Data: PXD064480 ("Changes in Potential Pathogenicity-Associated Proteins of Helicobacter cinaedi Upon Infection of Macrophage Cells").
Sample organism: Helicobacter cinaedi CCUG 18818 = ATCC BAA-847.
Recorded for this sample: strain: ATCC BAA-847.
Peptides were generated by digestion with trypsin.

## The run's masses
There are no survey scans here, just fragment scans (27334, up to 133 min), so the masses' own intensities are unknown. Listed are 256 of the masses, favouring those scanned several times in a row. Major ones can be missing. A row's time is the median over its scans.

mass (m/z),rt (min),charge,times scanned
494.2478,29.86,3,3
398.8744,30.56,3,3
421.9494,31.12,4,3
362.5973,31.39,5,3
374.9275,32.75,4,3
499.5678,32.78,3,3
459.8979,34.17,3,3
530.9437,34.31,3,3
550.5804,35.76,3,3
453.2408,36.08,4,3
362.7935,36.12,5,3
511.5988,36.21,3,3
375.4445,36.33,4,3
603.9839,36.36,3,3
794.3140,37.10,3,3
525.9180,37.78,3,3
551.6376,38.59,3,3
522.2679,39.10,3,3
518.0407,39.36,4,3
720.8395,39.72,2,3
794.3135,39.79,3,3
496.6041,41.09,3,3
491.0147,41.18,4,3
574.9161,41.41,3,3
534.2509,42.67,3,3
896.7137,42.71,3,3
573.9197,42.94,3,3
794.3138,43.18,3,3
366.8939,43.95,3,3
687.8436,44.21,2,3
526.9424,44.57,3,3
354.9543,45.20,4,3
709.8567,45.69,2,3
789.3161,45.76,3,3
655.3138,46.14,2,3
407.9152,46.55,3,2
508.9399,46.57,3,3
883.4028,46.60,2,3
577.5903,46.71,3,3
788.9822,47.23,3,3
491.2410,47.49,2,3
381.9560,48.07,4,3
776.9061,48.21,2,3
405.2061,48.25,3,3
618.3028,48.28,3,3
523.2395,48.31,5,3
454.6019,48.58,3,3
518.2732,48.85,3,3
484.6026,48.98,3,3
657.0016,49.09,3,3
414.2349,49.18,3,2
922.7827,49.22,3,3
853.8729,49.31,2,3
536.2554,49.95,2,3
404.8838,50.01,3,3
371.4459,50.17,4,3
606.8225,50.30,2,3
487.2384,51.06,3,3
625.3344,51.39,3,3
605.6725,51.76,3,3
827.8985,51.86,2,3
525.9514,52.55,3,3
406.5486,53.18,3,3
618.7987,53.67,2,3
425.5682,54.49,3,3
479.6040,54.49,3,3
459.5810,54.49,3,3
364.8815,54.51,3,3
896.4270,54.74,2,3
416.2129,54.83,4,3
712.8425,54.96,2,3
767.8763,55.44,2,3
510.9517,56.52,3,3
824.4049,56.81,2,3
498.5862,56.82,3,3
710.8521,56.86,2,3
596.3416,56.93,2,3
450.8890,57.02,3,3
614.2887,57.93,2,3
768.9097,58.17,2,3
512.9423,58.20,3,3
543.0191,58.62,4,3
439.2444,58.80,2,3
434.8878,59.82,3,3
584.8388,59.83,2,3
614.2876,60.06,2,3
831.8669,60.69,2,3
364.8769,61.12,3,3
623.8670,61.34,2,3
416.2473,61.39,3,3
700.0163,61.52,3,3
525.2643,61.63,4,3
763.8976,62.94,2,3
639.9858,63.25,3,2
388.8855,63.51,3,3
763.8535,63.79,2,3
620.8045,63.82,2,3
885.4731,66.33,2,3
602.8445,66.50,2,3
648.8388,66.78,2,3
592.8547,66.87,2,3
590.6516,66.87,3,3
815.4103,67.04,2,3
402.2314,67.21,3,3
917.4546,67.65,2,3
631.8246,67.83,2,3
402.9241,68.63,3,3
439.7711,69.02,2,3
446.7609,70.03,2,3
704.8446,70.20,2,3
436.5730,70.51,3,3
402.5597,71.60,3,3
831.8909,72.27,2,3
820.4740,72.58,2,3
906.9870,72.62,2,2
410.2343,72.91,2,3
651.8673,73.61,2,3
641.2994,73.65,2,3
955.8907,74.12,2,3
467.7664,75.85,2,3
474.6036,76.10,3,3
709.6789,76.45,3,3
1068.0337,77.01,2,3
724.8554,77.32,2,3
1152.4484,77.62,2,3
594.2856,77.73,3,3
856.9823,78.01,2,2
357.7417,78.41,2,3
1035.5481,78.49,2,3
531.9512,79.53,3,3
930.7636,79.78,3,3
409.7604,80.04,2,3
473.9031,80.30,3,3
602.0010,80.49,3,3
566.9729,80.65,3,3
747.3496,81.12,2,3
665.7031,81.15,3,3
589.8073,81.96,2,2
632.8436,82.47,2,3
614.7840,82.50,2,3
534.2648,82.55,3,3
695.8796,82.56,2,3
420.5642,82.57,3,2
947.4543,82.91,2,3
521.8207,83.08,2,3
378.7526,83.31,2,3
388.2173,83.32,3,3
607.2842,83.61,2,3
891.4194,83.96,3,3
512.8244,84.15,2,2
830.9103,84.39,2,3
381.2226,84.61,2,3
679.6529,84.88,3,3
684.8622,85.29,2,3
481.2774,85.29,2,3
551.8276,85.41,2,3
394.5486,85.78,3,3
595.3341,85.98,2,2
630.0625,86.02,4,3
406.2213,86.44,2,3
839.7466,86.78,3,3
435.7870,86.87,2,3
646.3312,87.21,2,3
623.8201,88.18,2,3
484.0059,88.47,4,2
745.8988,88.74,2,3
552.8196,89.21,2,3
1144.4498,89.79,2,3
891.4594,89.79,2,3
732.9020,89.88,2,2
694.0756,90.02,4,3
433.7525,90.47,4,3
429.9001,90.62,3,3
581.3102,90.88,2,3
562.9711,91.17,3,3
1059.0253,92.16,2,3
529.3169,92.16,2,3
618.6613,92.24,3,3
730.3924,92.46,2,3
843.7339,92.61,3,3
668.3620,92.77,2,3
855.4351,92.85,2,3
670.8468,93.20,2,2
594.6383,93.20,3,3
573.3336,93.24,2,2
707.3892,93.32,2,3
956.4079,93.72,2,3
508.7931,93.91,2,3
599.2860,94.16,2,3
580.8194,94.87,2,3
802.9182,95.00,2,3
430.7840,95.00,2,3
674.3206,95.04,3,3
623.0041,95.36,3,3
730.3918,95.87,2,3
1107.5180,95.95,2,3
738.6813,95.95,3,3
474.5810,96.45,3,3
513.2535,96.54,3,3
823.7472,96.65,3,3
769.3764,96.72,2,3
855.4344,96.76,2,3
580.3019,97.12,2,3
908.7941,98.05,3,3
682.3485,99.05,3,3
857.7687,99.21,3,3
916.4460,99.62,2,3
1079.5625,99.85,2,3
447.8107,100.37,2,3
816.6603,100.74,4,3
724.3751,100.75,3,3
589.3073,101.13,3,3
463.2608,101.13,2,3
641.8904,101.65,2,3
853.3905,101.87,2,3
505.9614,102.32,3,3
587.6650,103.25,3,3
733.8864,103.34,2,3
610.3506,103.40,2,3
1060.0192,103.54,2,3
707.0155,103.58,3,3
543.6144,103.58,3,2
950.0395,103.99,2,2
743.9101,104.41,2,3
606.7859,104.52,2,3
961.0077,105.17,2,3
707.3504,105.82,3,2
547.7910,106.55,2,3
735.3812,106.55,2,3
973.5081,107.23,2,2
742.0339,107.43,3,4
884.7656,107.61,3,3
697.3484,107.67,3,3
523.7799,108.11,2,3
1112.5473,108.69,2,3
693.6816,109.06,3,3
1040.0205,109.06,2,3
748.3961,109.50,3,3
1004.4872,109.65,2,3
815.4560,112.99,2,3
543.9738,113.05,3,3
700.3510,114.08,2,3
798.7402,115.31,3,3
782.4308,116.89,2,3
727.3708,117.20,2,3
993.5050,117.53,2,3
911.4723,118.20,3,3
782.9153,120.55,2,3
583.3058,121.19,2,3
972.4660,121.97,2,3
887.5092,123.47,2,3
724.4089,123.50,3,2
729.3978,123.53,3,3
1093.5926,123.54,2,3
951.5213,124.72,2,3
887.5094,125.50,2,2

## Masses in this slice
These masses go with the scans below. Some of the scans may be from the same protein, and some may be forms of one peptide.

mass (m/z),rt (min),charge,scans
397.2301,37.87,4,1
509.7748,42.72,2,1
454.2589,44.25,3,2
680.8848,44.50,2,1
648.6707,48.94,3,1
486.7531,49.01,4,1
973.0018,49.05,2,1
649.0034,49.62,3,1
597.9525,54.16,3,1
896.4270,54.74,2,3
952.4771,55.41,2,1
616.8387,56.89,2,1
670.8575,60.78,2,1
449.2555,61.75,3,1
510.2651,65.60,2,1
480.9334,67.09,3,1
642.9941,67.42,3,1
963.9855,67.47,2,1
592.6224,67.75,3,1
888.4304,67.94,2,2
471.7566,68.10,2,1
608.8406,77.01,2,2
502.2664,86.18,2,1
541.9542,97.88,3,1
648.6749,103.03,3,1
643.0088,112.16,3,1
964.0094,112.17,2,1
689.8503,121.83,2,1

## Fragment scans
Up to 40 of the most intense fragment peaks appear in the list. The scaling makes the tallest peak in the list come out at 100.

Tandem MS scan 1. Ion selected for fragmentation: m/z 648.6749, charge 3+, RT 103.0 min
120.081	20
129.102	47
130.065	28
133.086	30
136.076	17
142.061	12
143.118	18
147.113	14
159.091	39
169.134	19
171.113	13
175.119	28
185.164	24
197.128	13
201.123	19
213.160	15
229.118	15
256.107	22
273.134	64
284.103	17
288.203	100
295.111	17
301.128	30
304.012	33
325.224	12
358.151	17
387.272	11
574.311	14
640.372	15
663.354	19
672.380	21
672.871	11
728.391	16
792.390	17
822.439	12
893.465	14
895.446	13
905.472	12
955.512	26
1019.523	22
Fragment annotation:
y1 +R	175.119
y2 +I	288.203
y5 +LM(+15.99)D	663.354
y6 +E	792.390
y7 +I	905.472
y8 +N	1019.523
y9++ +K	574.311
y11++ +PV	672.380
b2 +NW	301.128
b3 +G	358.151
y11-CH4SO++	640.372
y12-NH3++	728.391
b2-NH3	284.103
a2	273.134
internal GI-CO	143.118
internal PV-CO	169.134
internal GI	171.113
internal PV	197.128
internal DI-CO	201.123
internal DI	229.118
internal PVK	325.224
W immonium	159.091
Proposed sequence: NWGIEPVKNIELM(+15.99)DIR at M+1
Confidence: 99%
Source protein: SPFH/Band 7/PHB domain protein (HCCG_00097, A0ABN0B825)

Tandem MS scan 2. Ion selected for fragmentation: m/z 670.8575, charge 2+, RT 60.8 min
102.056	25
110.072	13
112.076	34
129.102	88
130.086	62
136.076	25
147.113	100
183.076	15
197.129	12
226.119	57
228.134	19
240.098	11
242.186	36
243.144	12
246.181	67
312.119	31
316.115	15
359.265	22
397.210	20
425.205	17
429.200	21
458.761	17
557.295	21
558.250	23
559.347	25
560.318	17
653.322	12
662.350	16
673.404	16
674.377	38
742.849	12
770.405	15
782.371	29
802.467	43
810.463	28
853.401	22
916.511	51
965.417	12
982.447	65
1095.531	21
Fragment annotation:
y1 +K	147.113
y2 +V	246.181
y3 +I	359.265
y5 +AE	559.347
y6 +D	674.377
y7 +K	802.467
y8 +N	916.511
y8++	458.761
b2 +(-17.03)-QA	183.076
b3 +E	312.119
b4 +I	425.205
b7 +NKD	782.371
b8 +A	853.401
b9 +E	982.447
b10 +I	1095.531
y1-H2O	129.102
y1-NH3	130.086
b9-NH3	965.417
a4	397.210
p-NH3++	662.350
internal IN	228.134
internal NK	243.144
internal DAE	316.115
internal DAEI	429.200
E immonium	102.056
Proposed sequence: (-17.03)-QAEINKDAEIVK
Confidence: 99%
Source protein: SPFH/Band 7/PHB domain protein (HCCG_00097, A0ABN0B825)

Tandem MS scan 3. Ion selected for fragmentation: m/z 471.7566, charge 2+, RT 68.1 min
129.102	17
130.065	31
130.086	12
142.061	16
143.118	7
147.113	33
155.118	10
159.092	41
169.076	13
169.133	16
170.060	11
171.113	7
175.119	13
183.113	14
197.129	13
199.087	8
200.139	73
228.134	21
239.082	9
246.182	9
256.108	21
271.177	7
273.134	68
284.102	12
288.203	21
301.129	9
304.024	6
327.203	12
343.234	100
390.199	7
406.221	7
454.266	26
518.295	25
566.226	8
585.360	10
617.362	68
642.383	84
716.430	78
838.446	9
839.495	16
Fragment annotation:
y1 +K	147.113
y2 +V	246.182
y3 +P	343.234
y5 +IE	585.360
y6 +G	642.383
b2 +NW	301.129
y1-H2O	129.102
y1-NH3	130.086
y4-H2O	454.266
y7-NH3++	406.221
b2-NH3	284.102
a2	273.134
internal GI-CO	143.118
internal PV-CO	169.133
internal GI	171.113
internal PV	197.129
W immonium	159.092
Proposed sequence: NWGIEPVK
Confidence: 99%
Source protein: SPFH/Band 7/PHB domain protein (HCCG_00097, A0ABN0B825)
Likely also present: NLVVTELR (2+, m/z 472.28): y1 175.119, b2 228.134, y2 288.203, b3 327.203, y4 518.295, y5 617.362, y6 716.430

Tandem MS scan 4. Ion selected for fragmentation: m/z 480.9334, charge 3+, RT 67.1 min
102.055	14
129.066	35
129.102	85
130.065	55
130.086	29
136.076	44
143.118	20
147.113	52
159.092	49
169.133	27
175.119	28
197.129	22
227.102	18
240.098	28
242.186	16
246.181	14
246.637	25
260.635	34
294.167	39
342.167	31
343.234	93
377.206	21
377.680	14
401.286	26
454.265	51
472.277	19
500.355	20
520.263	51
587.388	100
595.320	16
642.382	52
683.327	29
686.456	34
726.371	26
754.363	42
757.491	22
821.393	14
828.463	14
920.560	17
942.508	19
Relative to scan 3, the neutral mass is about 498.28 Da heavier. The peaks in common include scan 3's y1, y2, y3 and y6.
Fragment annotation:
y1 +K	147.113
y2 +V	246.181
y3 +P	343.234
y4 +E	472.277
y6 +GI	642.382
y7 +W	828.463
y8 +N	942.508
y1-H2O	129.102
y1-NH3	130.086
y4-H2O	454.265
b2-H2O	240.098
b5-H2O	595.320
a1	102.055
W immonium	159.092
Proposed sequence: EQLKNWGIEPVK
Confidence: 99%
Source protein: SPFH/Band 7/PHB domain protein (HCCG_00097, A0ABN0B825)
Likely also present: RHPEYAVSVLLR (3+, m/z 480.61): y1 175.119, b2 294.167, y3 401.286, y4 500.355, b4 520.263, y5 587.388, b5 683.327, y6 686.456, b6 754.363, y7 757.491, y8 920.560

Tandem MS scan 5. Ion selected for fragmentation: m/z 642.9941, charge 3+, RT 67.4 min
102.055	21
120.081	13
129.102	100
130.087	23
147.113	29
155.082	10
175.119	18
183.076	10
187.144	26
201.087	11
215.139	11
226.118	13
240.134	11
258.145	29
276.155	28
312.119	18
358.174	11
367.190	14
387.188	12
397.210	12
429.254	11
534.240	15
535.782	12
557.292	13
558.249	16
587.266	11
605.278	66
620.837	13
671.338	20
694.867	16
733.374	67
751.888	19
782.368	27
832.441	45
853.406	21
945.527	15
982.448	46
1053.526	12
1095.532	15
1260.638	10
Relative to scan 2, this peptide measures about 586.26 Da heavier. The peaks in common include that scan's b2, b3, b7, b8, b9, b10 and y1. Shifted by that mass, divided by the ion's charge: scan 2's y2 to 832.441 (y7 here), y3 to 945.527 (y8 here), y6 to 1260.638 (y11 here), y8++ to 751.888 (y13++ here).
Fragment annotation:
y1 +K	147.113
y2 +E	276.155
y4 +EE	534.240
y5 +A	605.278
y6 +K	733.374
y6++	367.190
y7 +V	832.441
y8 +I	945.527
y11 +DAE	1260.638
y12++ +K	694.867
y13++ +N	751.888
b2 +(-17.03)-QA	183.076
b3 +E	312.119
b7	782.368
b8 +A	853.406
b9 +E	982.448
b10 +I	1095.532
y1-H2O	129.102
y1-NH3	130.087
y2-H2O	258.145
y3-H2O	387.188
y5-H2O	587.266
a2	155.082
internal AE	201.087
internal NKD	358.174
E immonium	102.055
Proposed sequence: (-17.03)-QAEINKDAEIVKAEEEK
Confidence: 99%
Source protein: SPFH/Band 7/PHB domain protein (HCCG_00097, A0ABN0B825)

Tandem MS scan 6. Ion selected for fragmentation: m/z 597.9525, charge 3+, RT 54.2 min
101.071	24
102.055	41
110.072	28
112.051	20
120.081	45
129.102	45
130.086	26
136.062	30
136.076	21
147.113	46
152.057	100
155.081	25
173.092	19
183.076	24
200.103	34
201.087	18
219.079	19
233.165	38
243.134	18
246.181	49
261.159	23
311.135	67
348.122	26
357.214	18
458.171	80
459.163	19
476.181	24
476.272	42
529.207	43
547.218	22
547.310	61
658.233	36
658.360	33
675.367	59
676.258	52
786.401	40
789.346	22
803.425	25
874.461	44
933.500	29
Fragment annotation:
y1 +K	147.113
y2 +V	246.181
y4 +TE	476.272
y5 +A	547.310
y6 +Q	675.367
y7 +Q	803.425
y8 +A	874.461
b2 +EA	201.087
b4 +QM(+15.99)	476.181
b5 +A	547.218
b6 +E	676.258
b7 +I	789.346
y1-H2O	129.102
y1-NH3	130.086
y3-H2O	357.214
y7-NH3	786.401
b2-H2O	183.076
b3-H2O	311.135
b4-H2O	458.171
b5-H2O	529.207
a1	102.055
a2	173.092
internal AQ	200.103
internal M(+15.99)A	219.079
internal EI	243.134
internal M(+15.99)AE	348.122
Q immonium	101.071
Proposed sequence: EAQM(+15.99)AEIEAQQATEVK
Confidence: 99%
Source protein: SPFH/Band 7/PHB domain protein (HCCG_00097, A0ABN0B825)

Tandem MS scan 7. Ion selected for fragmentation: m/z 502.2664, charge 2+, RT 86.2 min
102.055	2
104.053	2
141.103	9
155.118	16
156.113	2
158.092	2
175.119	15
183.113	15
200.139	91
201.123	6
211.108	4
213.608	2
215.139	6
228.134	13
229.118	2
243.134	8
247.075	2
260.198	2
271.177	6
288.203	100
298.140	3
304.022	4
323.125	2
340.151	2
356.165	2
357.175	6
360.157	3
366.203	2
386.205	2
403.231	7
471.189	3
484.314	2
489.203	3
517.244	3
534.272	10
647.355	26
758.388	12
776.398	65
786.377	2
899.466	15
Fragment annotation:
y1 +R	175.119
y2 +I	288.203
y3 +D	403.231
y4 +M	534.272
y5 +L	647.355
y6 +E	776.398
b2 +NI	228.134
b3 +E	357.175
y1-NH3	158.092
y2-NH3	271.177
y3-NH3	386.205
y4-NH3	517.244
y6-H2O	758.388
b2-NH3	211.108
b3-NH3	340.151
a2	200.139
internal DI-CO	201.123
internal IE-CO	215.139
internal DI	229.118
internal IE	243.134
internal MD	247.075
internal LMD	360.157
internal ELMD	489.203
E immonium	102.055
M immonium	104.053
Proposed sequence: NIELMDIR
Confidence: 99%
Source protein: SPFH/Band 7/PHB domain protein (HCCG_00097, A0ABN0B825)

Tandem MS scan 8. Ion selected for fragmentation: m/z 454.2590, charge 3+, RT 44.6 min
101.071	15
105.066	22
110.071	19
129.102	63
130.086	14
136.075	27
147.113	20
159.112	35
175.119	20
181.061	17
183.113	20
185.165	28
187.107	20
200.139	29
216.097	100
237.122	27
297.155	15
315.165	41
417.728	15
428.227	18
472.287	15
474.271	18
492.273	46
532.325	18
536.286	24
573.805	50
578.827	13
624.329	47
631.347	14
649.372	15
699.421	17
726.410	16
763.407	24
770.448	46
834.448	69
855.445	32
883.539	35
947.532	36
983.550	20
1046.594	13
Fragment annotation:
y1 +K	147.113
y4 +M(+15.99)NK	536.286
y5 +I	649.372
y6 +N	763.407
y7 +A	834.448
y7++	417.728
y8 +I	947.532
y8++	474.271
y9 +V	1046.594
y11++ +SQ	631.347
b2 +VS	187.107
b3 +Q	315.165
y1-H2O	129.102
y1-NH3	130.086
y4-CH4SO	472.287
y7-CH4SO	770.448
y8-CH4SO	883.539
b3-H2O	297.155
a2	159.112
Q immonium	101.071
Proposed sequence: VSQVIANIM(+15.99)NKK
Confidence: 99%
Source protein: SPFH/Band 7/PHB domain protein (HCCG_00097, A0ABN0B825)

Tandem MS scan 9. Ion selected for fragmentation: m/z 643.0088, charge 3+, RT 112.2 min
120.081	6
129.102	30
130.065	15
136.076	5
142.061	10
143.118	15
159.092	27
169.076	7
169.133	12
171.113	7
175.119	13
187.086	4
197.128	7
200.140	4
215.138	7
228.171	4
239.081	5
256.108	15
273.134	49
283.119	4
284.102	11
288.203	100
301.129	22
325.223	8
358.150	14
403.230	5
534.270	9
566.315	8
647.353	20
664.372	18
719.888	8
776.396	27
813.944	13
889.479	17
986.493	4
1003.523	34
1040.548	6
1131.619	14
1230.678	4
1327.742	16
Relative to scan 7, this peptide measures about 923.49 Da heavier. The peaks in common include scan 7's y1, y2, y3, y4, y5 and y6.
Fragment annotation:
y1 +R	175.119
y2 +I	288.203
y3 +D	403.230
y4 +M	534.270
y5 +L	647.353
y6 +E	776.396
y7 +I	889.479
y8 +N	1003.523
y9 +K	1131.619
y9++	566.315
y10 +V	1230.678
y11 +P	1327.742
y11++	664.372
y14++ +GIE	813.944
b2 +NW	301.129
b3 +G	358.150
y8-NH3	986.493
y12-H2O++	719.888
b2-H2O	283.119
b2-NH3	284.102
a2	273.134
internal GI-CO	143.118
internal PV-CO	169.133
internal GI	171.113
internal PV	197.128
internal VK	228.171
internal PVK	325.223
W immonium	159.092
Proposed sequence: NWGIEPVKNIELMDIR
Confidence: 99%
Source protein: SPFH/Band 7/PHB domain protein (HCCG_00097, A0ABN0B825)

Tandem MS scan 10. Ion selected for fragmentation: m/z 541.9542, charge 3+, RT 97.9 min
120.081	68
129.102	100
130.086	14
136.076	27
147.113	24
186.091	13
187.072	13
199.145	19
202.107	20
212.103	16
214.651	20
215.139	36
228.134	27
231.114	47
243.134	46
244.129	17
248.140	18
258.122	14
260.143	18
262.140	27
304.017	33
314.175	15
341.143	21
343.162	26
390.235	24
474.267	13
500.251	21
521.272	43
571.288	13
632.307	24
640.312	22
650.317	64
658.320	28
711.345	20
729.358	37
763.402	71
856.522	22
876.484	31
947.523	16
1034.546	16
Fragment annotation:
y1 +K	147.113
y2 +D	262.140
y3 +K	390.235
y4 +M	521.272
y5 +E	650.317
y6 +L	763.402
y7 +L	876.484
y8 +A	947.523
y8++	474.267
y9 +S	1034.546
y1-H2O	129.102
y1-NH3	130.086
y2-H2O	244.129
y5-H2O	632.307
b2-H2O	258.122
b4-H2O	500.251
b5-H2O	571.288
b6-H2O	658.320
b7-H2O	729.358
a2	248.140
internal LE-CO	215.139
internal LE	243.134
internal MK	260.143
F immonium	120.081
Proposed sequence: QFLEASALLEMKDK at M+1
Confidence: 99%
Source protein: SPFH/Band 7/PHB domain protein (HCCG_00097, A0ABN0B825)

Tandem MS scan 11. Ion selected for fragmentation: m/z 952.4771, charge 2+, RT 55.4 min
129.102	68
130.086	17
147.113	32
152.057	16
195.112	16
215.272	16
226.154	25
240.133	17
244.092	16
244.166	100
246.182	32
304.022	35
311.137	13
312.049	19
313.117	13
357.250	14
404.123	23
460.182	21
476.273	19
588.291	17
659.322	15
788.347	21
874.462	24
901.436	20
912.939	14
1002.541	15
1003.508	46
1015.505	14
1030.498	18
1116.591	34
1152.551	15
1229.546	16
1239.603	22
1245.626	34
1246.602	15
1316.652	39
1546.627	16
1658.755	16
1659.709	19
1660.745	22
Compared with scan 6, the neutral mass is about 112.10 Da heavier. Recurring here: that scan's y1, y2, y4 and y8. Shifted by that mass: that scan's b4 to 588.291 (b5 here), b5 to 659.322 (b6 here), b6 to 788.347 (b7 here), b7 to 901.436 (b8 here).
Fragment annotation:
y1 +K	147.113
y2 +V	246.182
y4 +TE	476.273
y8	874.462
y9 +E	1003.508
y10 +I	1116.591
y11 +E	1245.626
y12 +A	1316.652
b5	588.291
b6 +A	659.322
b7 +E	788.347
b8 +I	901.436
b9 +E	1030.498
b15	1658.755
y1-H2O	129.102
y1-NH3	130.086
b2-H2O	240.133
Proposed sequence: KEAQMAEIEAQQATEVK
Confidence: 99%
Source protein: SPFH/Band 7/PHB domain protein (HCCG_00097, A0ABN0B825)

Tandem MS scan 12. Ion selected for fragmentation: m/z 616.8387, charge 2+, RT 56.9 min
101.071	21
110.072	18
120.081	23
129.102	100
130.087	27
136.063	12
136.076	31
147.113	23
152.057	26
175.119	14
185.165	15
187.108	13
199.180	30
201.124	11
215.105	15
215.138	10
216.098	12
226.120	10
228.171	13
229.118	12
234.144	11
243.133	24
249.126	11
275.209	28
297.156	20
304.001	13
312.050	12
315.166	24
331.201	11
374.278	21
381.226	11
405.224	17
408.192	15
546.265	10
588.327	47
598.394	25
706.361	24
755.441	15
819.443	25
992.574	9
Relative to scan 8, the neutral mass is about 128.09 Da lighter. Shared peaks include that scan's b2, b3 and y1. Moved by the same mass: scan 8's y4 to 408.192 (y3 here), y7 to 706.361 (y6 here), y8 to 819.443 (y7 here).
Fragment annotation:
y1 +K	147.113
y3 +M(+15.99)N	408.192
y6 +ANI	706.361
y7 +I	819.443
b2 +VS	187.108
b3 +Q	315.166
y1-H2O	129.102
y1-NH3	130.087
y7-CH4SO	755.441
b3-H2O	297.156
Q immonium	101.071
Proposed sequence: VSQVIANIM(+15.99)NK
Confidence: 99%
Source protein: SPFH/Band 7/PHB domain protein (HCCG_00097, A0ABN0B825)

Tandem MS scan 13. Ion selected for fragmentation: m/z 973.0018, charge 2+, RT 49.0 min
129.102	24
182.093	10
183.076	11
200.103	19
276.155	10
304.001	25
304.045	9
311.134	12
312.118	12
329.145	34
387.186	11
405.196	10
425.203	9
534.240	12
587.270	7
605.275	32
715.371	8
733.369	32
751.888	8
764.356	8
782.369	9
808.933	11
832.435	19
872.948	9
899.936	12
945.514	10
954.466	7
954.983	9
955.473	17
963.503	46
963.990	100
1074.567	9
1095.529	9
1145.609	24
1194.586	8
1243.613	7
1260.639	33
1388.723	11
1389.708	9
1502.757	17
Fragment annotation:
y2 +EK	276.155
y3 +E	405.196
y4 +E	534.240
y5 +A	605.275
y6 +K	733.369
y7 +V	832.435
y8 +I	945.514
y9 +E	1074.567
y10 +A	1145.609
y11 +D	1260.639
y12 +K	1388.723
y13 +N	1502.757
y13++	751.888
y15++ +EI	872.948
b2 +QA	200.103
b3 +E	329.145
y1-H2O	129.102
y3-H2O	387.186
y5-H2O	587.270
y6-H2O	715.371
y11-NH3	1243.613
b2-H2O	182.093
b2-NH3	183.076
b3-H2O	311.134
b3-NH3	312.118
b4-NH3	425.203
b7-NH3	782.369
b10-NH3	1095.529
b11-NH3	1194.586
p-H2O++	963.503
p-NH3++	963.990
Proposed sequence: QAEINKDAEIVKAEEEK at M+1
Confidence: 99%
Source protein: SPFH/Band 7/PHB domain protein (HCCG_00097, A0ABN0B825)

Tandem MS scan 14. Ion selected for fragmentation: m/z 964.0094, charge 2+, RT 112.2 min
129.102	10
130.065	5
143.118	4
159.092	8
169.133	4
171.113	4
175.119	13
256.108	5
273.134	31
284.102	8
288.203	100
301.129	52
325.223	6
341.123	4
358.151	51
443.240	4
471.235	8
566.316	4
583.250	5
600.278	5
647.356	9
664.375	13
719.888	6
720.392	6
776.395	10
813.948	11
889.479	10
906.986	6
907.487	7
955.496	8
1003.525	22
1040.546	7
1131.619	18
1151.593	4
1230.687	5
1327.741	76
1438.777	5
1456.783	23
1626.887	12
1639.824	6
The same neutral mass as scan 9, at another charge and at about the same time. Recurring here: scan 9's y7, y8, y9, y9++, y10, y11, y11++ and y14++.
Fragment annotation:
y1 +R	175.119
y2 +I	288.203
y5 +LMD	647.356
y6 +E	776.395
y7 +I	889.479
y8 +N	1003.525
y9 +K	1131.619
y9++	566.316
y10 +V	1230.687
y11 +P	1327.741
y11++	664.375
y12 +E	1456.783
y14 +GI	1626.887
y14++	813.948
y15++ +W	906.986
b2 +NW	301.129
b3 +G	358.151
b4 +I	471.235
b5 +E	600.278
b14	1639.824
y12-H2O	1438.777
y12-H2O++	719.888
b2-NH3	284.102
b3-NH3	341.123
b5-NH3	583.250
a2	273.134
a4	443.240
p-NH3++	955.496
internal GI-CO	143.118
internal GI	171.113
internal PVK	325.223
W immonium	159.092
y12-H2O++ iso1	720.392
y15++ iso1	907.487
Proposed sequence: NWGIEPVKNIELMDIR
Confidence: 99%
Source protein: SPFH/Band 7/PHB domain protein (HCCG_00097, A0ABN0B825)

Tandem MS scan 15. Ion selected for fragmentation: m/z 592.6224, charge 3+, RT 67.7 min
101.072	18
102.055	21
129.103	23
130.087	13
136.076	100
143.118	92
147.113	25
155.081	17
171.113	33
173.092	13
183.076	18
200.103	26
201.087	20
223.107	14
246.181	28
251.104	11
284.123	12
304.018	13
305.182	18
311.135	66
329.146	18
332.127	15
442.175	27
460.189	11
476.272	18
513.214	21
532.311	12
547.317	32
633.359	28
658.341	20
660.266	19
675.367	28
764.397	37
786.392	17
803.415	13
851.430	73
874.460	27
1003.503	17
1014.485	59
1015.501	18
Relative to scan 6, this peptide measures about 15.99 Da lighter. The peaks in common include scan 6's b2, y1, y2, y4, y6 and y8. Moved by the same mass: that scan's b4 to 460.189, b6 to 660.266.
Fragment annotation:
y1 +K	147.113
y2 +V	246.181
y4 +TE	476.272
y6 +QA	675.367
y8 +AQ	874.460
y9 +E	1003.503
b2 +EA	201.087
b3 +Q	329.146
b4 +M	460.189
b6 +AE	660.266
y1-H2O	129.103
y1-NH3	130.087
y6-NH3	658.341
y7-NH3	786.392
b2-H2O	183.076
b3-H2O	311.135
b4-H2O	442.175
b5-H2O	513.214
a1	102.055
a2	173.092
internal AQ	200.103
internal MAE	332.127
Q immonium	101.072
Proposed sequence: EAQMAEIEAQQATEVK
Confidence: 99%
Source protein: SPFH/Band 7/PHB domain protein (HCCG_00097, A0ABN0B825)
Likely also present: AVYSMTNLTGK (2+, m/z 592.80): b2 171.113, y3 305.182, y5 532.311, y6 633.359, y7 764.397, y8 851.430

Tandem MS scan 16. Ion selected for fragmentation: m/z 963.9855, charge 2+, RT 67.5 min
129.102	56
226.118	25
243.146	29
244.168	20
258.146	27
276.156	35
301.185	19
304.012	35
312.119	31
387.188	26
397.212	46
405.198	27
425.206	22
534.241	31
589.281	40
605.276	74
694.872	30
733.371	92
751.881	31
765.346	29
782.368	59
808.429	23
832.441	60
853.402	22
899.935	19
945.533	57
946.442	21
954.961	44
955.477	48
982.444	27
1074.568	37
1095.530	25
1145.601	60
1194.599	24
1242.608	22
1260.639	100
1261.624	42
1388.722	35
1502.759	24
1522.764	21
Same neutral mass as scan 5, at another charge and at about the same time. Shared peaks include scan 5's y4, y5, y6, y7, y8, y11, y12++ and y13++.
Fragment annotation:
y2 +EK	276.156
y3 +E	405.198
y4 +E	534.241
y5 +A	605.276
y6 +K	733.371
y7 +V	832.441
y8 +I	945.533
y9 +E	1074.568
y10 +A	1145.601
y11 +D	1260.639
y12 +K	1388.722
y12++	694.872
y13 +N	1502.759
y13++	751.881
y14++ +I	808.429
b3 +(-17.03)-QAE	312.119
b4 +I	425.206
b7 +NKD	782.368
b8 +A	853.402
b9 +E	982.444
b10 +I	1095.530
b11 +V	1194.599
b14 +KAE	1522.764
y1-H2O	129.102
y2-H2O	258.146
y3-H2O	387.188
y11-H2O	1242.608
b7-NH3	765.346
b11-NH3++	589.281
p-NH3++	955.477
internal NK	243.146
Proposed sequence: (-17.03)-QAEINKDAEIVKAEEEK
Confidence: 99%
Source protein: SPFH/Band 7/PHB domain protein (HCCG_00097, A0ABN0B825)

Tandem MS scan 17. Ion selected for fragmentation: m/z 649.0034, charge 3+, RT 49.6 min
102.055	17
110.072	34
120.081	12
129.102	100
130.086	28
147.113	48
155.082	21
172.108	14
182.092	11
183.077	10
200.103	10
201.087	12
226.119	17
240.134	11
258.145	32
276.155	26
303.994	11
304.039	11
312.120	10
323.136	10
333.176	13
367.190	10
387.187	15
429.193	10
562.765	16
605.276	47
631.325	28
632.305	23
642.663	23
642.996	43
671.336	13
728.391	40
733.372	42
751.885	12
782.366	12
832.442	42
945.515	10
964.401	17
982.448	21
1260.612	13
Fragment annotation:
y1 +K	147.113
y2 +E	276.155
y5 +AEE	605.276
y6 +K	733.372
y6++	367.190
y7 +V	832.442
y8 +I	945.515
y13++	751.885
b2 +QA	200.103
y1-H2O	129.102
y1-NH3	130.086
y2-H2O	258.145
y3-H2O	387.187
b2-H2O	182.092
b2-NH3	183.077
b3-NH3	312.120
b7-NH3	782.366
b9-NH3	982.448
a2	172.108
p-H2O+++	642.663
p-NH3+++	642.996
internal AE	201.087
E immonium	102.055
Proposed sequence: QAEINKDAEIVKAEEEK at M+1
Confidence: 99%
Source protein: SPFH/Band 7/PHB domain protein (HCCG_00097, A0ABN0B825)

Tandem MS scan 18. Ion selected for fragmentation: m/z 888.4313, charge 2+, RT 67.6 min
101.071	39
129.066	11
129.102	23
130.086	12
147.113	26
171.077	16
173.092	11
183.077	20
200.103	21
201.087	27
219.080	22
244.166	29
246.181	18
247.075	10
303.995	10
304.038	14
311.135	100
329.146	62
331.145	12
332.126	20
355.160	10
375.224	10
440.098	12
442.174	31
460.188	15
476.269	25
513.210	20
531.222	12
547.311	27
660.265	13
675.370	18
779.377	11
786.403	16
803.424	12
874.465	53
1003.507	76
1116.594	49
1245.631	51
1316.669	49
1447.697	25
The same neutral mass as scan 15, at another charge and at about the same time. Shared peaks include scan 15's b4, b6, y1, y2, y4, y6, y8 and y9.
Fragment annotation:
y1 +K	147.113
y2 +V	246.181
y3 +E	375.224
y4 +T	476.269
y5 +A	547.311
y6 +Q	675.370
y7 +Q	803.424
y8 +A	874.465
y9 +E	1003.507
y10 +I	1116.594
y11 +E	1245.631
y12 +A	1316.669
y13 +M	1447.697
b2 +EA	201.087
b3 +Q	329.146
b4 +M	460.188
b5 +A	531.222
b6 +E	660.265
y1-H2O	129.102
y1-NH3	130.086
y7-NH3	786.403
y14-H2O++	779.377
b2-H2O	183.077
b3-H2O	311.135
b4-H2O	442.174
b5-H2O	513.210
a2	173.092
internal AQ	200.103
internal AQM	331.145
internal MAE	332.126
Q immonium	101.071
Proposed sequence: EAQMAEIEAQQATEVK
Confidence: 99%
Source protein: SPFH/Band 7/PHB domain protein (HCCG_00097, A0ABN0B825)

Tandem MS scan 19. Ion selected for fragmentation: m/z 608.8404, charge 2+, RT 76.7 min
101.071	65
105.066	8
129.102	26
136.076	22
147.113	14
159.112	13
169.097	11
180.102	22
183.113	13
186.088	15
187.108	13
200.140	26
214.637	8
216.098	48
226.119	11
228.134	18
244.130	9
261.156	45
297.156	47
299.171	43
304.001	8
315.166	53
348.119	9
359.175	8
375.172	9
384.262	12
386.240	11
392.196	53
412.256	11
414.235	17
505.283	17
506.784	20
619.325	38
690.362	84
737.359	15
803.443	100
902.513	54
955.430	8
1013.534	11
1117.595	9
Against scan 12, this peptide measures about 16.00 Da lighter. Recurring here: scan 12's b2, b3 and y1. Shifted by that mass: that scan's y3 to 392.196, y6 to 690.362, y7 to 803.443.
Fragment annotation:
y1 +K	147.113
y2 +N	261.156
y3 +M	392.196
y4 +I	505.283
y5 +N	619.325
y6 +A	690.362
y7 +I	803.443
y8 +V	902.513
y10 +SQ	1117.595
b2 +VS	187.108
b3 +Q	315.166
b4 +V	414.235
y1-H2O	129.102
y2-NH3	244.130
y3-NH3	375.172
b2-H2O	169.097
b3-H2O	297.156
a2	159.112
a4	386.240
internal AN	186.088
internal QV-CO	200.140
internal SQ	216.098
internal QV	228.134
internal IAN	299.171
internal NIM	359.175
internal QVIA	412.256
Q immonium	101.071
Proposed sequence: VSQVIANIMNK
Confidence: 99%
Source protein: SPFH/Band 7/PHB domain protein (HCCG_00097, A0ABN0B825)

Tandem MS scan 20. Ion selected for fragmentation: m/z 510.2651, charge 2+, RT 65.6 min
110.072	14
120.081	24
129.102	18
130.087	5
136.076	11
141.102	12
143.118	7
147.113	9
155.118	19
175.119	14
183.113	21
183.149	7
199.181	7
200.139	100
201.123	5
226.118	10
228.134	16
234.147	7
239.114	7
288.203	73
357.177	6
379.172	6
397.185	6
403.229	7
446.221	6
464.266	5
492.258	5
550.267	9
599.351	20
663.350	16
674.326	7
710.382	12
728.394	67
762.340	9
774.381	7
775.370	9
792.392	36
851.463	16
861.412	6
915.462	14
Against scan 7, this peptide measures about 16.00 Da heavier. Shared peaks include scan 7's b2, b3, y1, y2 and y3. Shifted by that mass: scan 7's y4 to 550.267, y5 to 663.350, y6 to 792.392.
Fragment annotation:
y1 +R	175.119
y2 +I	288.203
y3 +D	403.229
y4 +M(+15.99)	550.267
y5 +L	663.350
y6 +E	792.392
b2 +NI	228.134
b3 +E	357.177
y5-CH4SO	599.351
y6-CH4SO	728.394
y6-H2O	774.381
y6-NH3	775.370
a2	200.139
Proposed sequence: NIELM(+15.99)DIR
Confidence: 99%
Source protein: SPFH/Band 7/PHB domain protein (HCCG_00097, A0ABN0B825)

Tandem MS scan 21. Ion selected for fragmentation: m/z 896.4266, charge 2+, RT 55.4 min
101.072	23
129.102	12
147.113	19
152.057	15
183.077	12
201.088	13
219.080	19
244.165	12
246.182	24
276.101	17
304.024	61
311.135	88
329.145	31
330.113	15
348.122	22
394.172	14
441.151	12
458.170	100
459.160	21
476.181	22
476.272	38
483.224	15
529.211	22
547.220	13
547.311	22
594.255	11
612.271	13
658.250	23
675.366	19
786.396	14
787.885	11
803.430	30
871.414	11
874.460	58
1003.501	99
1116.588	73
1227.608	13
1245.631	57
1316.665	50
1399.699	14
The same neutral mass as scan 6, in a different charge state. Shared peaks include scan 6's b5, y1, y2, y4, y5, y6, y7 and y8.
Fragment annotation:
y1 +K	147.113
y2 +V	246.182
y4 +TE	476.272
y5 +A	547.311
y6 +Q	675.366
y7 +Q	803.430
y8 +A	874.460
y9 +E	1003.501
y10 +I	1116.588
y11 +E	1245.631
y12 +A	1316.665
b2 +EA	201.088
b3 +Q	329.145
b4 +M(+15.99)	476.181
b5 +A	547.220
y1-H2O	129.102
y7-NH3	786.396
y11-H2O	1227.608
y13-CH4SO	1399.699
b2-H2O	183.077
b3-H2O	311.135
b4-H2O	458.170
b4-NH3	459.160
b5-H2O	529.211
b6-H2O	658.250
internal M(+15.99)A	219.080
internal QM(+15.99)	276.101
internal M(+15.99)AE-H2O	330.113
internal M(+15.99)AE	348.122
Q immonium	101.072
Proposed sequence: EAQM(+15.99)AEIEAQQATEVK
Confidence: 99%
Source protein: SPFH/Band 7/PHB domain protein (HCCG_00097, A0ABN0B825)

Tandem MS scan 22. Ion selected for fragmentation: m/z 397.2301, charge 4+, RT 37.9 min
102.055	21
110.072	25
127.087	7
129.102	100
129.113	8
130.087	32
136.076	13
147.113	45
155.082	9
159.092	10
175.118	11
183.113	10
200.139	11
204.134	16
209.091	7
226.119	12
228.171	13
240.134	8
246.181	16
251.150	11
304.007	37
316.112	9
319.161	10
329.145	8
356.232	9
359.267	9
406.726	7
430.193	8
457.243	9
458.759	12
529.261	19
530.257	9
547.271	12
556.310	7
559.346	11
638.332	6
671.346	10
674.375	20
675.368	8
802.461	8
Fragment annotation:
y1 +K	147.113
y2 +V	246.181
y3 +I	359.267
y5 +AE	559.346
y6 +D	674.375
y7 +K	802.461
y8++ +N	458.759
b2 +VK	228.171
b3 +Q	356.232
b5 +AE	556.310
y1-H2O	129.102
y1-NH3	130.087
internal DAE	316.112
internal QAE	329.145
internal KQAE	457.243
E immonium	102.055
Proposed sequence: VKQAEINKDAEIVK at M+1
Confidence: 99%
Source protein: SPFH/Band 7/PHB domain protein (HCCG_00097, A0ABN0B825)

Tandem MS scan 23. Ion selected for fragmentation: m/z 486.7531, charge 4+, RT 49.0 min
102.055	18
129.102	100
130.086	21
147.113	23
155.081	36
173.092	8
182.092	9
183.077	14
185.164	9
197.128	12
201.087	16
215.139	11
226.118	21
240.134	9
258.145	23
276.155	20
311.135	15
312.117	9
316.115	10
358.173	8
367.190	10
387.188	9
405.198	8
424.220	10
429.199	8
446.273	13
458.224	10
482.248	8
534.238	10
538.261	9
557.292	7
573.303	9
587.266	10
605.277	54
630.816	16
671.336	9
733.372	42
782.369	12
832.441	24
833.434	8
Relative to scan 5, this peptide measures about 17.02 Da heavier. The peaks in common include that scan's y1, y2, y4, y5, y6, y6++ and y7.
Fragment annotation:
y1 +K	147.113
y2 +E	276.155
y3 +E	405.198
y4 +E	534.238
y5 +A	605.277
y6 +K	733.372
y6++	367.190
y7 +V	832.441
y10++ +AEI	573.303
y11++ +D	630.816
y1-H2O	129.102
y1-NH3	130.086
y2-H2O	258.145
y3-H2O	387.188
y5-H2O	587.266
b2-H2O	182.092
b2-NH3	183.077
b3-H2O	311.135
b3-NH3	312.117
b4-H2O	424.220
b5-H2O	538.261
b7-NH3	782.369
p-H2O++++	482.248
internal AE-CO	173.092
internal AE	201.087
internal DAE	316.115
internal NKD	358.173
internal DAEI	429.199
internal KAEE	458.224
E immonium	102.055
Proposed sequence: QAEINKDAEIVKAEEEK
Confidence: 99%
Source protein: SPFH/Band 7/PHB domain protein (HCCG_00097, A0ABN0B825)

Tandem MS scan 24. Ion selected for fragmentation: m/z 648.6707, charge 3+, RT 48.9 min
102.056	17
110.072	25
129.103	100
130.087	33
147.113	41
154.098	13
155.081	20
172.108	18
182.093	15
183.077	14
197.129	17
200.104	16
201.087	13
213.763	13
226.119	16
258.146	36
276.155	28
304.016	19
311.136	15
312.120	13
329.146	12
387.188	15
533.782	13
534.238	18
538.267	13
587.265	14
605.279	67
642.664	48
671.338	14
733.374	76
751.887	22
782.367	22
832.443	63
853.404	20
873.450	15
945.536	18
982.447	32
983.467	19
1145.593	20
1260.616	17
The same neutral mass as scan 23, at another charge and at about the same time. The peaks in common include scan 23's y1, y2, y4, y5, y6 and y7.
Fragment annotation:
y1 +K	147.113
y2 +E	276.155
y4 +EE	534.238
y5 +A	605.279
y6 +K	733.374
y7 +V	832.443
y8 +I	945.536
y10 +AE	1145.593
y11 +D	1260.616
y13++ +NK	751.887
b2 +QA	200.104
b3 +E	329.146
y1-H2O	129.103
y1-NH3	130.087
y2-H2O	258.146
y3-H2O	387.188
y5-H2O	587.265
b2-H2O	182.093
b2-NH3	183.077
b3-H2O	311.136
b3-NH3	312.120
b5-H2O	538.267
b7-NH3	782.367
b8-NH3	853.404
b9-NH3	982.447
a2	172.108
p-H2O+++	642.664
internal AE	201.087
E immonium	102.056
Proposed sequence: QAEINKDAEIVKAEEEK
Confidence: 99%
Source protein: SPFH/Band 7/PHB domain protein (HCCG_00097, A0ABN0B825)

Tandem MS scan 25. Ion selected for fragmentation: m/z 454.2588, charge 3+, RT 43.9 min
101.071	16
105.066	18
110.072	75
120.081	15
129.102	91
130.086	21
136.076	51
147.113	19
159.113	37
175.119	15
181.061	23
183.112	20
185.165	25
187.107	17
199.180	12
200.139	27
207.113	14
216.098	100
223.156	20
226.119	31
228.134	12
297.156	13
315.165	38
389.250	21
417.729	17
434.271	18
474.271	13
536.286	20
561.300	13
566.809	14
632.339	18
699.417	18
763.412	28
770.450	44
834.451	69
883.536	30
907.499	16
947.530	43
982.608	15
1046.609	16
Same precursor as scan 8. Recurring here: that scan's y1, y4, y6, y7, y7++, y8, y8++ and y9.
Fragment annotation:
y1 +K	147.113
y3 +NK	389.250
y4 +M(+15.99)	536.286
y6 +NI	763.412
y7 +A	834.451
y7++	417.729
y8 +I	947.530
y8++	474.271
y9 +V	1046.609
b2 +VS	187.107
b3 +Q	315.165
y1-H2O	129.102
y1-NH3	130.086
y5-NH3	632.339
y6-CH4SO	699.417
y7-CH4SO	770.450
y8-CH4SO	883.536
y9-CH4SO	982.608
b3-H2O	297.156
a2	159.113
Q immonium	101.071
Proposed sequence: VSQVIANIM(+15.99)NKK
Confidence: 99%
Source protein: SPFH/Band 7/PHB domain protein (HCCG_00097, A0ABN0B825)

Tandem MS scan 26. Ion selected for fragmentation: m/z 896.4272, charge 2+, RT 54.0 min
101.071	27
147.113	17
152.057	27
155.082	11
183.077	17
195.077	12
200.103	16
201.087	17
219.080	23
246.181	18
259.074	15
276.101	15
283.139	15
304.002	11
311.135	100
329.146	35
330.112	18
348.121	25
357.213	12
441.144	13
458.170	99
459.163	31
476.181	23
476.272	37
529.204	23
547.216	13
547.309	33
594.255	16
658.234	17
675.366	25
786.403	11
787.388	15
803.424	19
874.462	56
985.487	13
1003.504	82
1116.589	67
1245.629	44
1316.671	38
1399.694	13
The same precursor as scan 21. Shared peaks include that scan's y5, y6, y7, y8, y9, y10, y11 and y12.
Fragment annotation:
y1 +K	147.113
y2 +V	246.181
y4 +TE	476.272
y5 +A	547.309
y6 +Q	675.366
y7 +Q	803.424
y8 +A	874.462
y9 +E	1003.504
y10 +I	1116.589
y11 +E	1245.629
y12 +A	1316.671
b2 +EA	201.087
b3 +Q	329.146
b4 +M(+15.99)	476.181
b5 +A	547.216
y3-H2O	357.213
y7-NH3	786.403
y9-H2O	985.487
b2-H2O	183.077
b3-H2O	311.135
b4-H2O	458.170
b5-H2O	529.204
internal AQ	200.103
internal M(+15.99)A	219.080
internal QM(+15.99)	276.101
internal M(+15.99)AE-H2O	330.112
internal M(+15.99)AE	348.121
Q immonium	101.071
Proposed sequence: EAQM(+15.99)AEIEAQQATEVK
Confidence: 99%
Source protein: SPFH/Band 7/PHB domain protein (HCCG_00097, A0ABN0B825)

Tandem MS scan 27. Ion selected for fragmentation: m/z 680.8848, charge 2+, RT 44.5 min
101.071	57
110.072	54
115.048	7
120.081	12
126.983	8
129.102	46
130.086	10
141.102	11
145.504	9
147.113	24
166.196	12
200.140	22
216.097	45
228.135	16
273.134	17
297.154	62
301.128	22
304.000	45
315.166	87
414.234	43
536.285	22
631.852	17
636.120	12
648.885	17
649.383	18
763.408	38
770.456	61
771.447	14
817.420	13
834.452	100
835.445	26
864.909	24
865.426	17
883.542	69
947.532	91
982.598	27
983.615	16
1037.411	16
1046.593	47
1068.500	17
The same neutral mass as scan 8, at another charge and at about the same time. Recurring here: scan 8's b3, y1, y4, y5, y6, y7, y8 and y9.
Fragment annotation:
y1 +K	147.113
y4 +M(+15.99)NK	536.285
y5 +I	649.383
y6 +N	763.408
y7 +A	834.452
y8 +I	947.532
y9 +V	1046.593
b3 +VSQ	315.166
b4 +V	414.234
y1-H2O	129.102
y1-NH3	130.086
y7-CH4SO	770.456
y7-NH3	817.420
y9-CH4SO	982.598
b3-H2O	297.154
p-CH4SO++	648.885
internal QV-CO	200.140
internal SQ	216.097
internal QV	228.135
Q immonium	101.071
Proposed sequence: VSQVIANIM(+15.99)NKK
Confidence: 99%
Source protein: SPFH/Band 7/PHB domain protein (HCCG_00097, A0ABN0B825)

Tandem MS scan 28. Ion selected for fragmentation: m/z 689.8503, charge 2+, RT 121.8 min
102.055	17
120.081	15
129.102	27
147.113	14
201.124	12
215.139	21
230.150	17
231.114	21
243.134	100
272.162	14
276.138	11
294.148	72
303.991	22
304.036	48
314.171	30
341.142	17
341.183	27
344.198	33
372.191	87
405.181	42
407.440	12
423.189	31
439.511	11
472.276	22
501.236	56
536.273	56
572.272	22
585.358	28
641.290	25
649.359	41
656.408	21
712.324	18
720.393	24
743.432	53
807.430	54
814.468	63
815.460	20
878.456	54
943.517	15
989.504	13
Fragment annotation:
y1 +K	147.113
y2 +M(+15.99)	294.148
y3 +E	423.189
y4 +L	536.273
y5 +L	649.359
y6 +A	720.393
y7 +S	807.430
y8 +A	878.456
b3 +(-17.03)-QFL	372.191
b4 +E	501.236
b5 +A	572.272
y1-H2O	129.102
y2-CH4SO	230.150
y2-H2O	276.138
y3-H2O	405.181
y4-CH4SO	472.276
y5-CH4SO	585.358
y7-CH4SO	743.432
y8-CH4SO	814.468
y9-CH4SO	943.517
y9-H2O	989.504
b6-H2O	641.290
b7-H2O	712.324
a2	231.114
a3	344.198
internal LE-CO	215.139
internal LE	243.134
internal SAL	272.162
internal LEA	314.171
E immonium	102.055
F immonium	120.081
Proposed sequence: (-17.03)-QFLEASALLEM(+15.99)K
Confidence: 99%
Source protein: SPFH/Band 7/PHB domain protein (HCCG_00097, A0ABN0B825)

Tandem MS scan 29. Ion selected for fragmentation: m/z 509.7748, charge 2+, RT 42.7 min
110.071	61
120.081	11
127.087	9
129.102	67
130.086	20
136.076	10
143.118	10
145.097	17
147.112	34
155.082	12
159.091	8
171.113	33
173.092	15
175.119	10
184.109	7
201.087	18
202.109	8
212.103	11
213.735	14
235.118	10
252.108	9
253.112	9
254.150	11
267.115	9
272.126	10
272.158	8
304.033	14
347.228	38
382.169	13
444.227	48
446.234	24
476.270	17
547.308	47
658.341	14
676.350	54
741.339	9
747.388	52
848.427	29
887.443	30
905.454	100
Fragment annotation:
y1 +K	147.112
y3 +SL	347.228
y4 +E	476.270
y5 +A	547.308
y6 +E	676.350
y7 +A	747.388
y8 +T	848.427
y9 +G	905.454
b2 +IG	171.113
b3 +T	272.158
y1-H2O	129.102
y1-NH3	130.086
y6-H2O	658.341
y9-H2O	887.443
y9-H2O++	444.227
b3-H2O	254.150
b8-H2O	741.339
a2	143.118
internal TA-CO	145.097
internal TA-H2O	155.082
internal TA	173.092
internal AE	201.087
Proposed sequence: IGTAEAESLK
Confidence: 99%
Source protein: SPFH/Band 7/PHB domain protein (HCCG_00097, A0ABN0B825)

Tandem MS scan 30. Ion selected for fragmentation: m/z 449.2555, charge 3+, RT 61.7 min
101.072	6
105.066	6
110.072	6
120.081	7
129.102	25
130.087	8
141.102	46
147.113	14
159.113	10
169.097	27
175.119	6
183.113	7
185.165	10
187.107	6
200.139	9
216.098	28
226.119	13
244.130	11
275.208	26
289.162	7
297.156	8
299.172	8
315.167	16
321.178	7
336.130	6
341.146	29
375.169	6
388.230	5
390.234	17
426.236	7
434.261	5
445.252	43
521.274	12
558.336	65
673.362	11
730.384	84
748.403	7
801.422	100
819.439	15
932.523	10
Relative to scan 25, the neutral mass is about 15.01 Da lighter. The peaks in common include that scan's b2, b3 and y1. Shifted by that mass: scan 25's y4 to 521.274, y6 to 748.403, y7 to 819.439, y8 to 932.523.
Fragment annotation:
y1 +K	147.113
y2 +K	275.208
y3 +N(+0.98)	390.234
y4 +M	521.274
y6 +NI	748.403
y7 +A	819.439
y8 +I	932.523
b2 +VS	187.107
b3 +Q	315.167
y1-H2O	129.102
y1-NH3	130.087
b2-H2O	169.097
b3-H2O	297.156
a2	159.113
internal IAN	299.172
internal MN(+0.98)K	375.169
Q immonium	101.072
Proposed sequence: VSQVIANIMN(+0.98)KK
Confidence: 99%
Source protein: SPFH/Band 7/PHB domain protein (HCCG_00097, A0ABN0B825)

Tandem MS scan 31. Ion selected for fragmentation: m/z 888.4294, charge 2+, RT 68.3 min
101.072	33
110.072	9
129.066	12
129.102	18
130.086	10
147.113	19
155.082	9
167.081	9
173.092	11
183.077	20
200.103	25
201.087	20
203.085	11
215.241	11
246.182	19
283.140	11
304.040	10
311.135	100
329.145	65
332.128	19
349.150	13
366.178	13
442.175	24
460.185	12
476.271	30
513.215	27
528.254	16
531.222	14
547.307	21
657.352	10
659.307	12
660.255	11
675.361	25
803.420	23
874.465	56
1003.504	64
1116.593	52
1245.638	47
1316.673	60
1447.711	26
Same neutral mass as scan 15, at another charge. Recurring here: scan 15's b4, b6, y1, y2, y4, y6, y8 and y9.
Fragment annotation:
y1 +K	147.113
y2 +V	246.182
y4 +TE	476.271
y5 +A	547.307
y6 +Q	675.361
y7 +Q	803.420
y8 +A	874.465
y9 +E	1003.504
y10 +I	1116.593
y11 +E	1245.638
y12 +A	1316.673
y13 +M	1447.711
b2 +EA	201.087
b3 +Q	329.145
b4 +M	460.185
b5 +A	531.222
b6 +E	660.255
y1-H2O	129.102
y1-NH3	130.086
y6-H2O	657.352
b2-H2O	183.077
b3-H2O	311.135
b4-H2O	442.175
b5-H2O	513.215
a2	173.092
internal AQ	200.103
internal MA	203.085
internal MAE	332.128
Q immonium	101.072
Proposed sequence: EAQMAEIEAQQATEVK
Confidence: 99%
Source protein: SPFH/Band 7/PHB domain protein (HCCG_00097, A0ABN0B825)

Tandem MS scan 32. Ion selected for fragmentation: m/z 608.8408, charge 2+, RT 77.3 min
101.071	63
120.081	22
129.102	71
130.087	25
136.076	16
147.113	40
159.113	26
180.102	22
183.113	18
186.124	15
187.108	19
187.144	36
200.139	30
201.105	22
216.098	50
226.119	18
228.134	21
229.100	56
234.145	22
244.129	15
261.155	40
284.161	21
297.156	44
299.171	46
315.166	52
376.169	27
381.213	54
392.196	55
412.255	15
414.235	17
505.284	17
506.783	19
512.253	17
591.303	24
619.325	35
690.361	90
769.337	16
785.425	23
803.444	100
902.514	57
Same precursor as scan 19. Shared peaks include that scan's y1, y2, y3, y4, y5, y6, y7 and y8.
Fragment annotation:
y1 +K	147.113
y2 +N	261.155
y3 +M	392.196
y4 +I	505.284
y5 +N	619.325
y6 +A	690.361
y7 +I	803.444
y8 +V	902.514
b2 +VS	187.108
b3 +Q	315.166
b4 +V	414.235
y1-H2O	129.102
y1-NH3	130.087
y2-NH3	244.129
b3-H2O	297.156
a2	159.113
internal QV-CO	200.139
internal SQ	216.098
internal QV	228.134
internal IAN	299.171
internal QVIA	412.255
Q immonium	101.071
Proposed sequence: VSQVIANIMNK
Confidence: 99%
Source protein: SPFH/Band 7/PHB domain protein (HCCG_00097, A0ABN0B825)

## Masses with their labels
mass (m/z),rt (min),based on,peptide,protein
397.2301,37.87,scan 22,VKQAEINKDAEIVK at M+1,SPFH/Band 7/PHB domain protein (A0ABN0B825)
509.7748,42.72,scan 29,IGTAEAESLK,SPFH/Band 7/PHB domain protein (A0ABN0B825)
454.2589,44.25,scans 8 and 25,VSQVIANIM(+15.99)NKK,SPFH/Band 7/PHB domain protein (A0ABN0B825)
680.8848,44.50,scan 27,VSQVIANIM(+15.99)NKK,SPFH/Band 7/PHB domain protein (A0ABN0B825)
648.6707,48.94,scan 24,QAEINKDAEIVKAEEEK,SPFH/Band 7/PHB domain protein (A0ABN0B825)
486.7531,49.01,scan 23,QAEINKDAEIVKAEEEK,SPFH/Band 7/PHB domain protein (A0ABN0B825)
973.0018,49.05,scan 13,QAEINKDAEIVKAEEEK at M+1,SPFH/Band 7/PHB domain protein (A0ABN0B825)
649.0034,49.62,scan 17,QAEINKDAEIVKAEEEK at M+1,SPFH/Band 7/PHB domain protein (A0ABN0B825)
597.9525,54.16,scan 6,EAQM(+15.99)AEIEAQQATEVK,SPFH/Band 7/PHB domain protein (A0ABN0B825)
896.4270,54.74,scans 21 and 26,EAQM(+15.99)AEIEAQQATEVK,SPFH/Band 7/PHB domain protein (A0ABN0B825)
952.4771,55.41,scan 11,KEAQMAEIEAQQATEVK,SPFH/Band 7/PHB domain protein (A0ABN0B825)
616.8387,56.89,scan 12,VSQVIANIM(+15.99)NK,SPFH/Band 7/PHB domain protein (A0ABN0B825)
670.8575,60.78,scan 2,(-17.03)-QAEINKDAEIVK,SPFH/Band 7/PHB domain protein (A0ABN0B825)
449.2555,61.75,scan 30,VSQVIANIMN(+0.98)KK,SPFH/Band 7/PHB domain protein (A0ABN0B825)
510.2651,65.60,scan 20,NIELM(+15.99)DIR,SPFH/Band 7/PHB domain protein (A0ABN0B825)
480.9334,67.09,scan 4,EQLKNWGIEPVK,SPFH/Band 7/PHB domain protein (A0ABN0B825)
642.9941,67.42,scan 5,(-17.03)-QAEINKDAEIVKAEEEK,SPFH/Band 7/PHB domain protein (A0ABN0B825)
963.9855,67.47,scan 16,(-17.03)-QAEINKDAEIVKAEEEK,SPFH/Band 7/PHB domain protein (A0ABN0B825)
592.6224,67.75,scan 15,EAQMAEIEAQQATEVK,SPFH/Band 7/PHB domain protein (A0ABN0B825)
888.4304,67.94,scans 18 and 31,EAQMAEIEAQQATEVK,SPFH/Band 7/PHB domain protein (A0ABN0B825)
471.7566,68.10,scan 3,NWGIEPVK,SPFH/Band 7/PHB domain protein (A0ABN0B825)
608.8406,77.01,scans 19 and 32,VSQVIANIMNK,SPFH/Band 7/PHB domain protein (A0ABN0B825)
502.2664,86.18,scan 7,NIELMDIR,SPFH/Band 7/PHB domain protein (A0ABN0B825)
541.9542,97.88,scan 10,QFLEASALLEMKDK at M+1,SPFH/Band 7/PHB domain protein (A0ABN0B825)
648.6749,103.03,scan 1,NWGIEPVKNIELM(+15.99)DIR at M+1,SPFH/Band 7/PHB domain protein (A0ABN0B825)
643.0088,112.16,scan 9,NWGIEPVKNIELMDIR,SPFH/Band 7/PHB domain protein (A0ABN0B825)
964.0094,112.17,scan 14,NWGIEPVKNIELMDIR,SPFH/Band 7/PHB domain protein (A0ABN0B825)
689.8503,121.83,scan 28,(-17.03)-QFLEASALLEM(+15.99)K,SPFH/Band 7/PHB domain protein (A0ABN0B825)

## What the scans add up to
- Scans 1, 2, 3, 4, 5, 6, 7, 8, 9, 10, 11, 12, 13, 14, 15, 16, 17, 18, 19, 20, 21, 22, 23, 24, 25, 26, 27, 28, 29, 30, 31 and 32: 14 peptides of SPFH/Band 7/PHB domain protein (HCCG_00097, A0ABN0B825). These scans cover residues 162-181, 185-196, 213-229, 279-297, 322-335 and 343-352 of its 466 residues.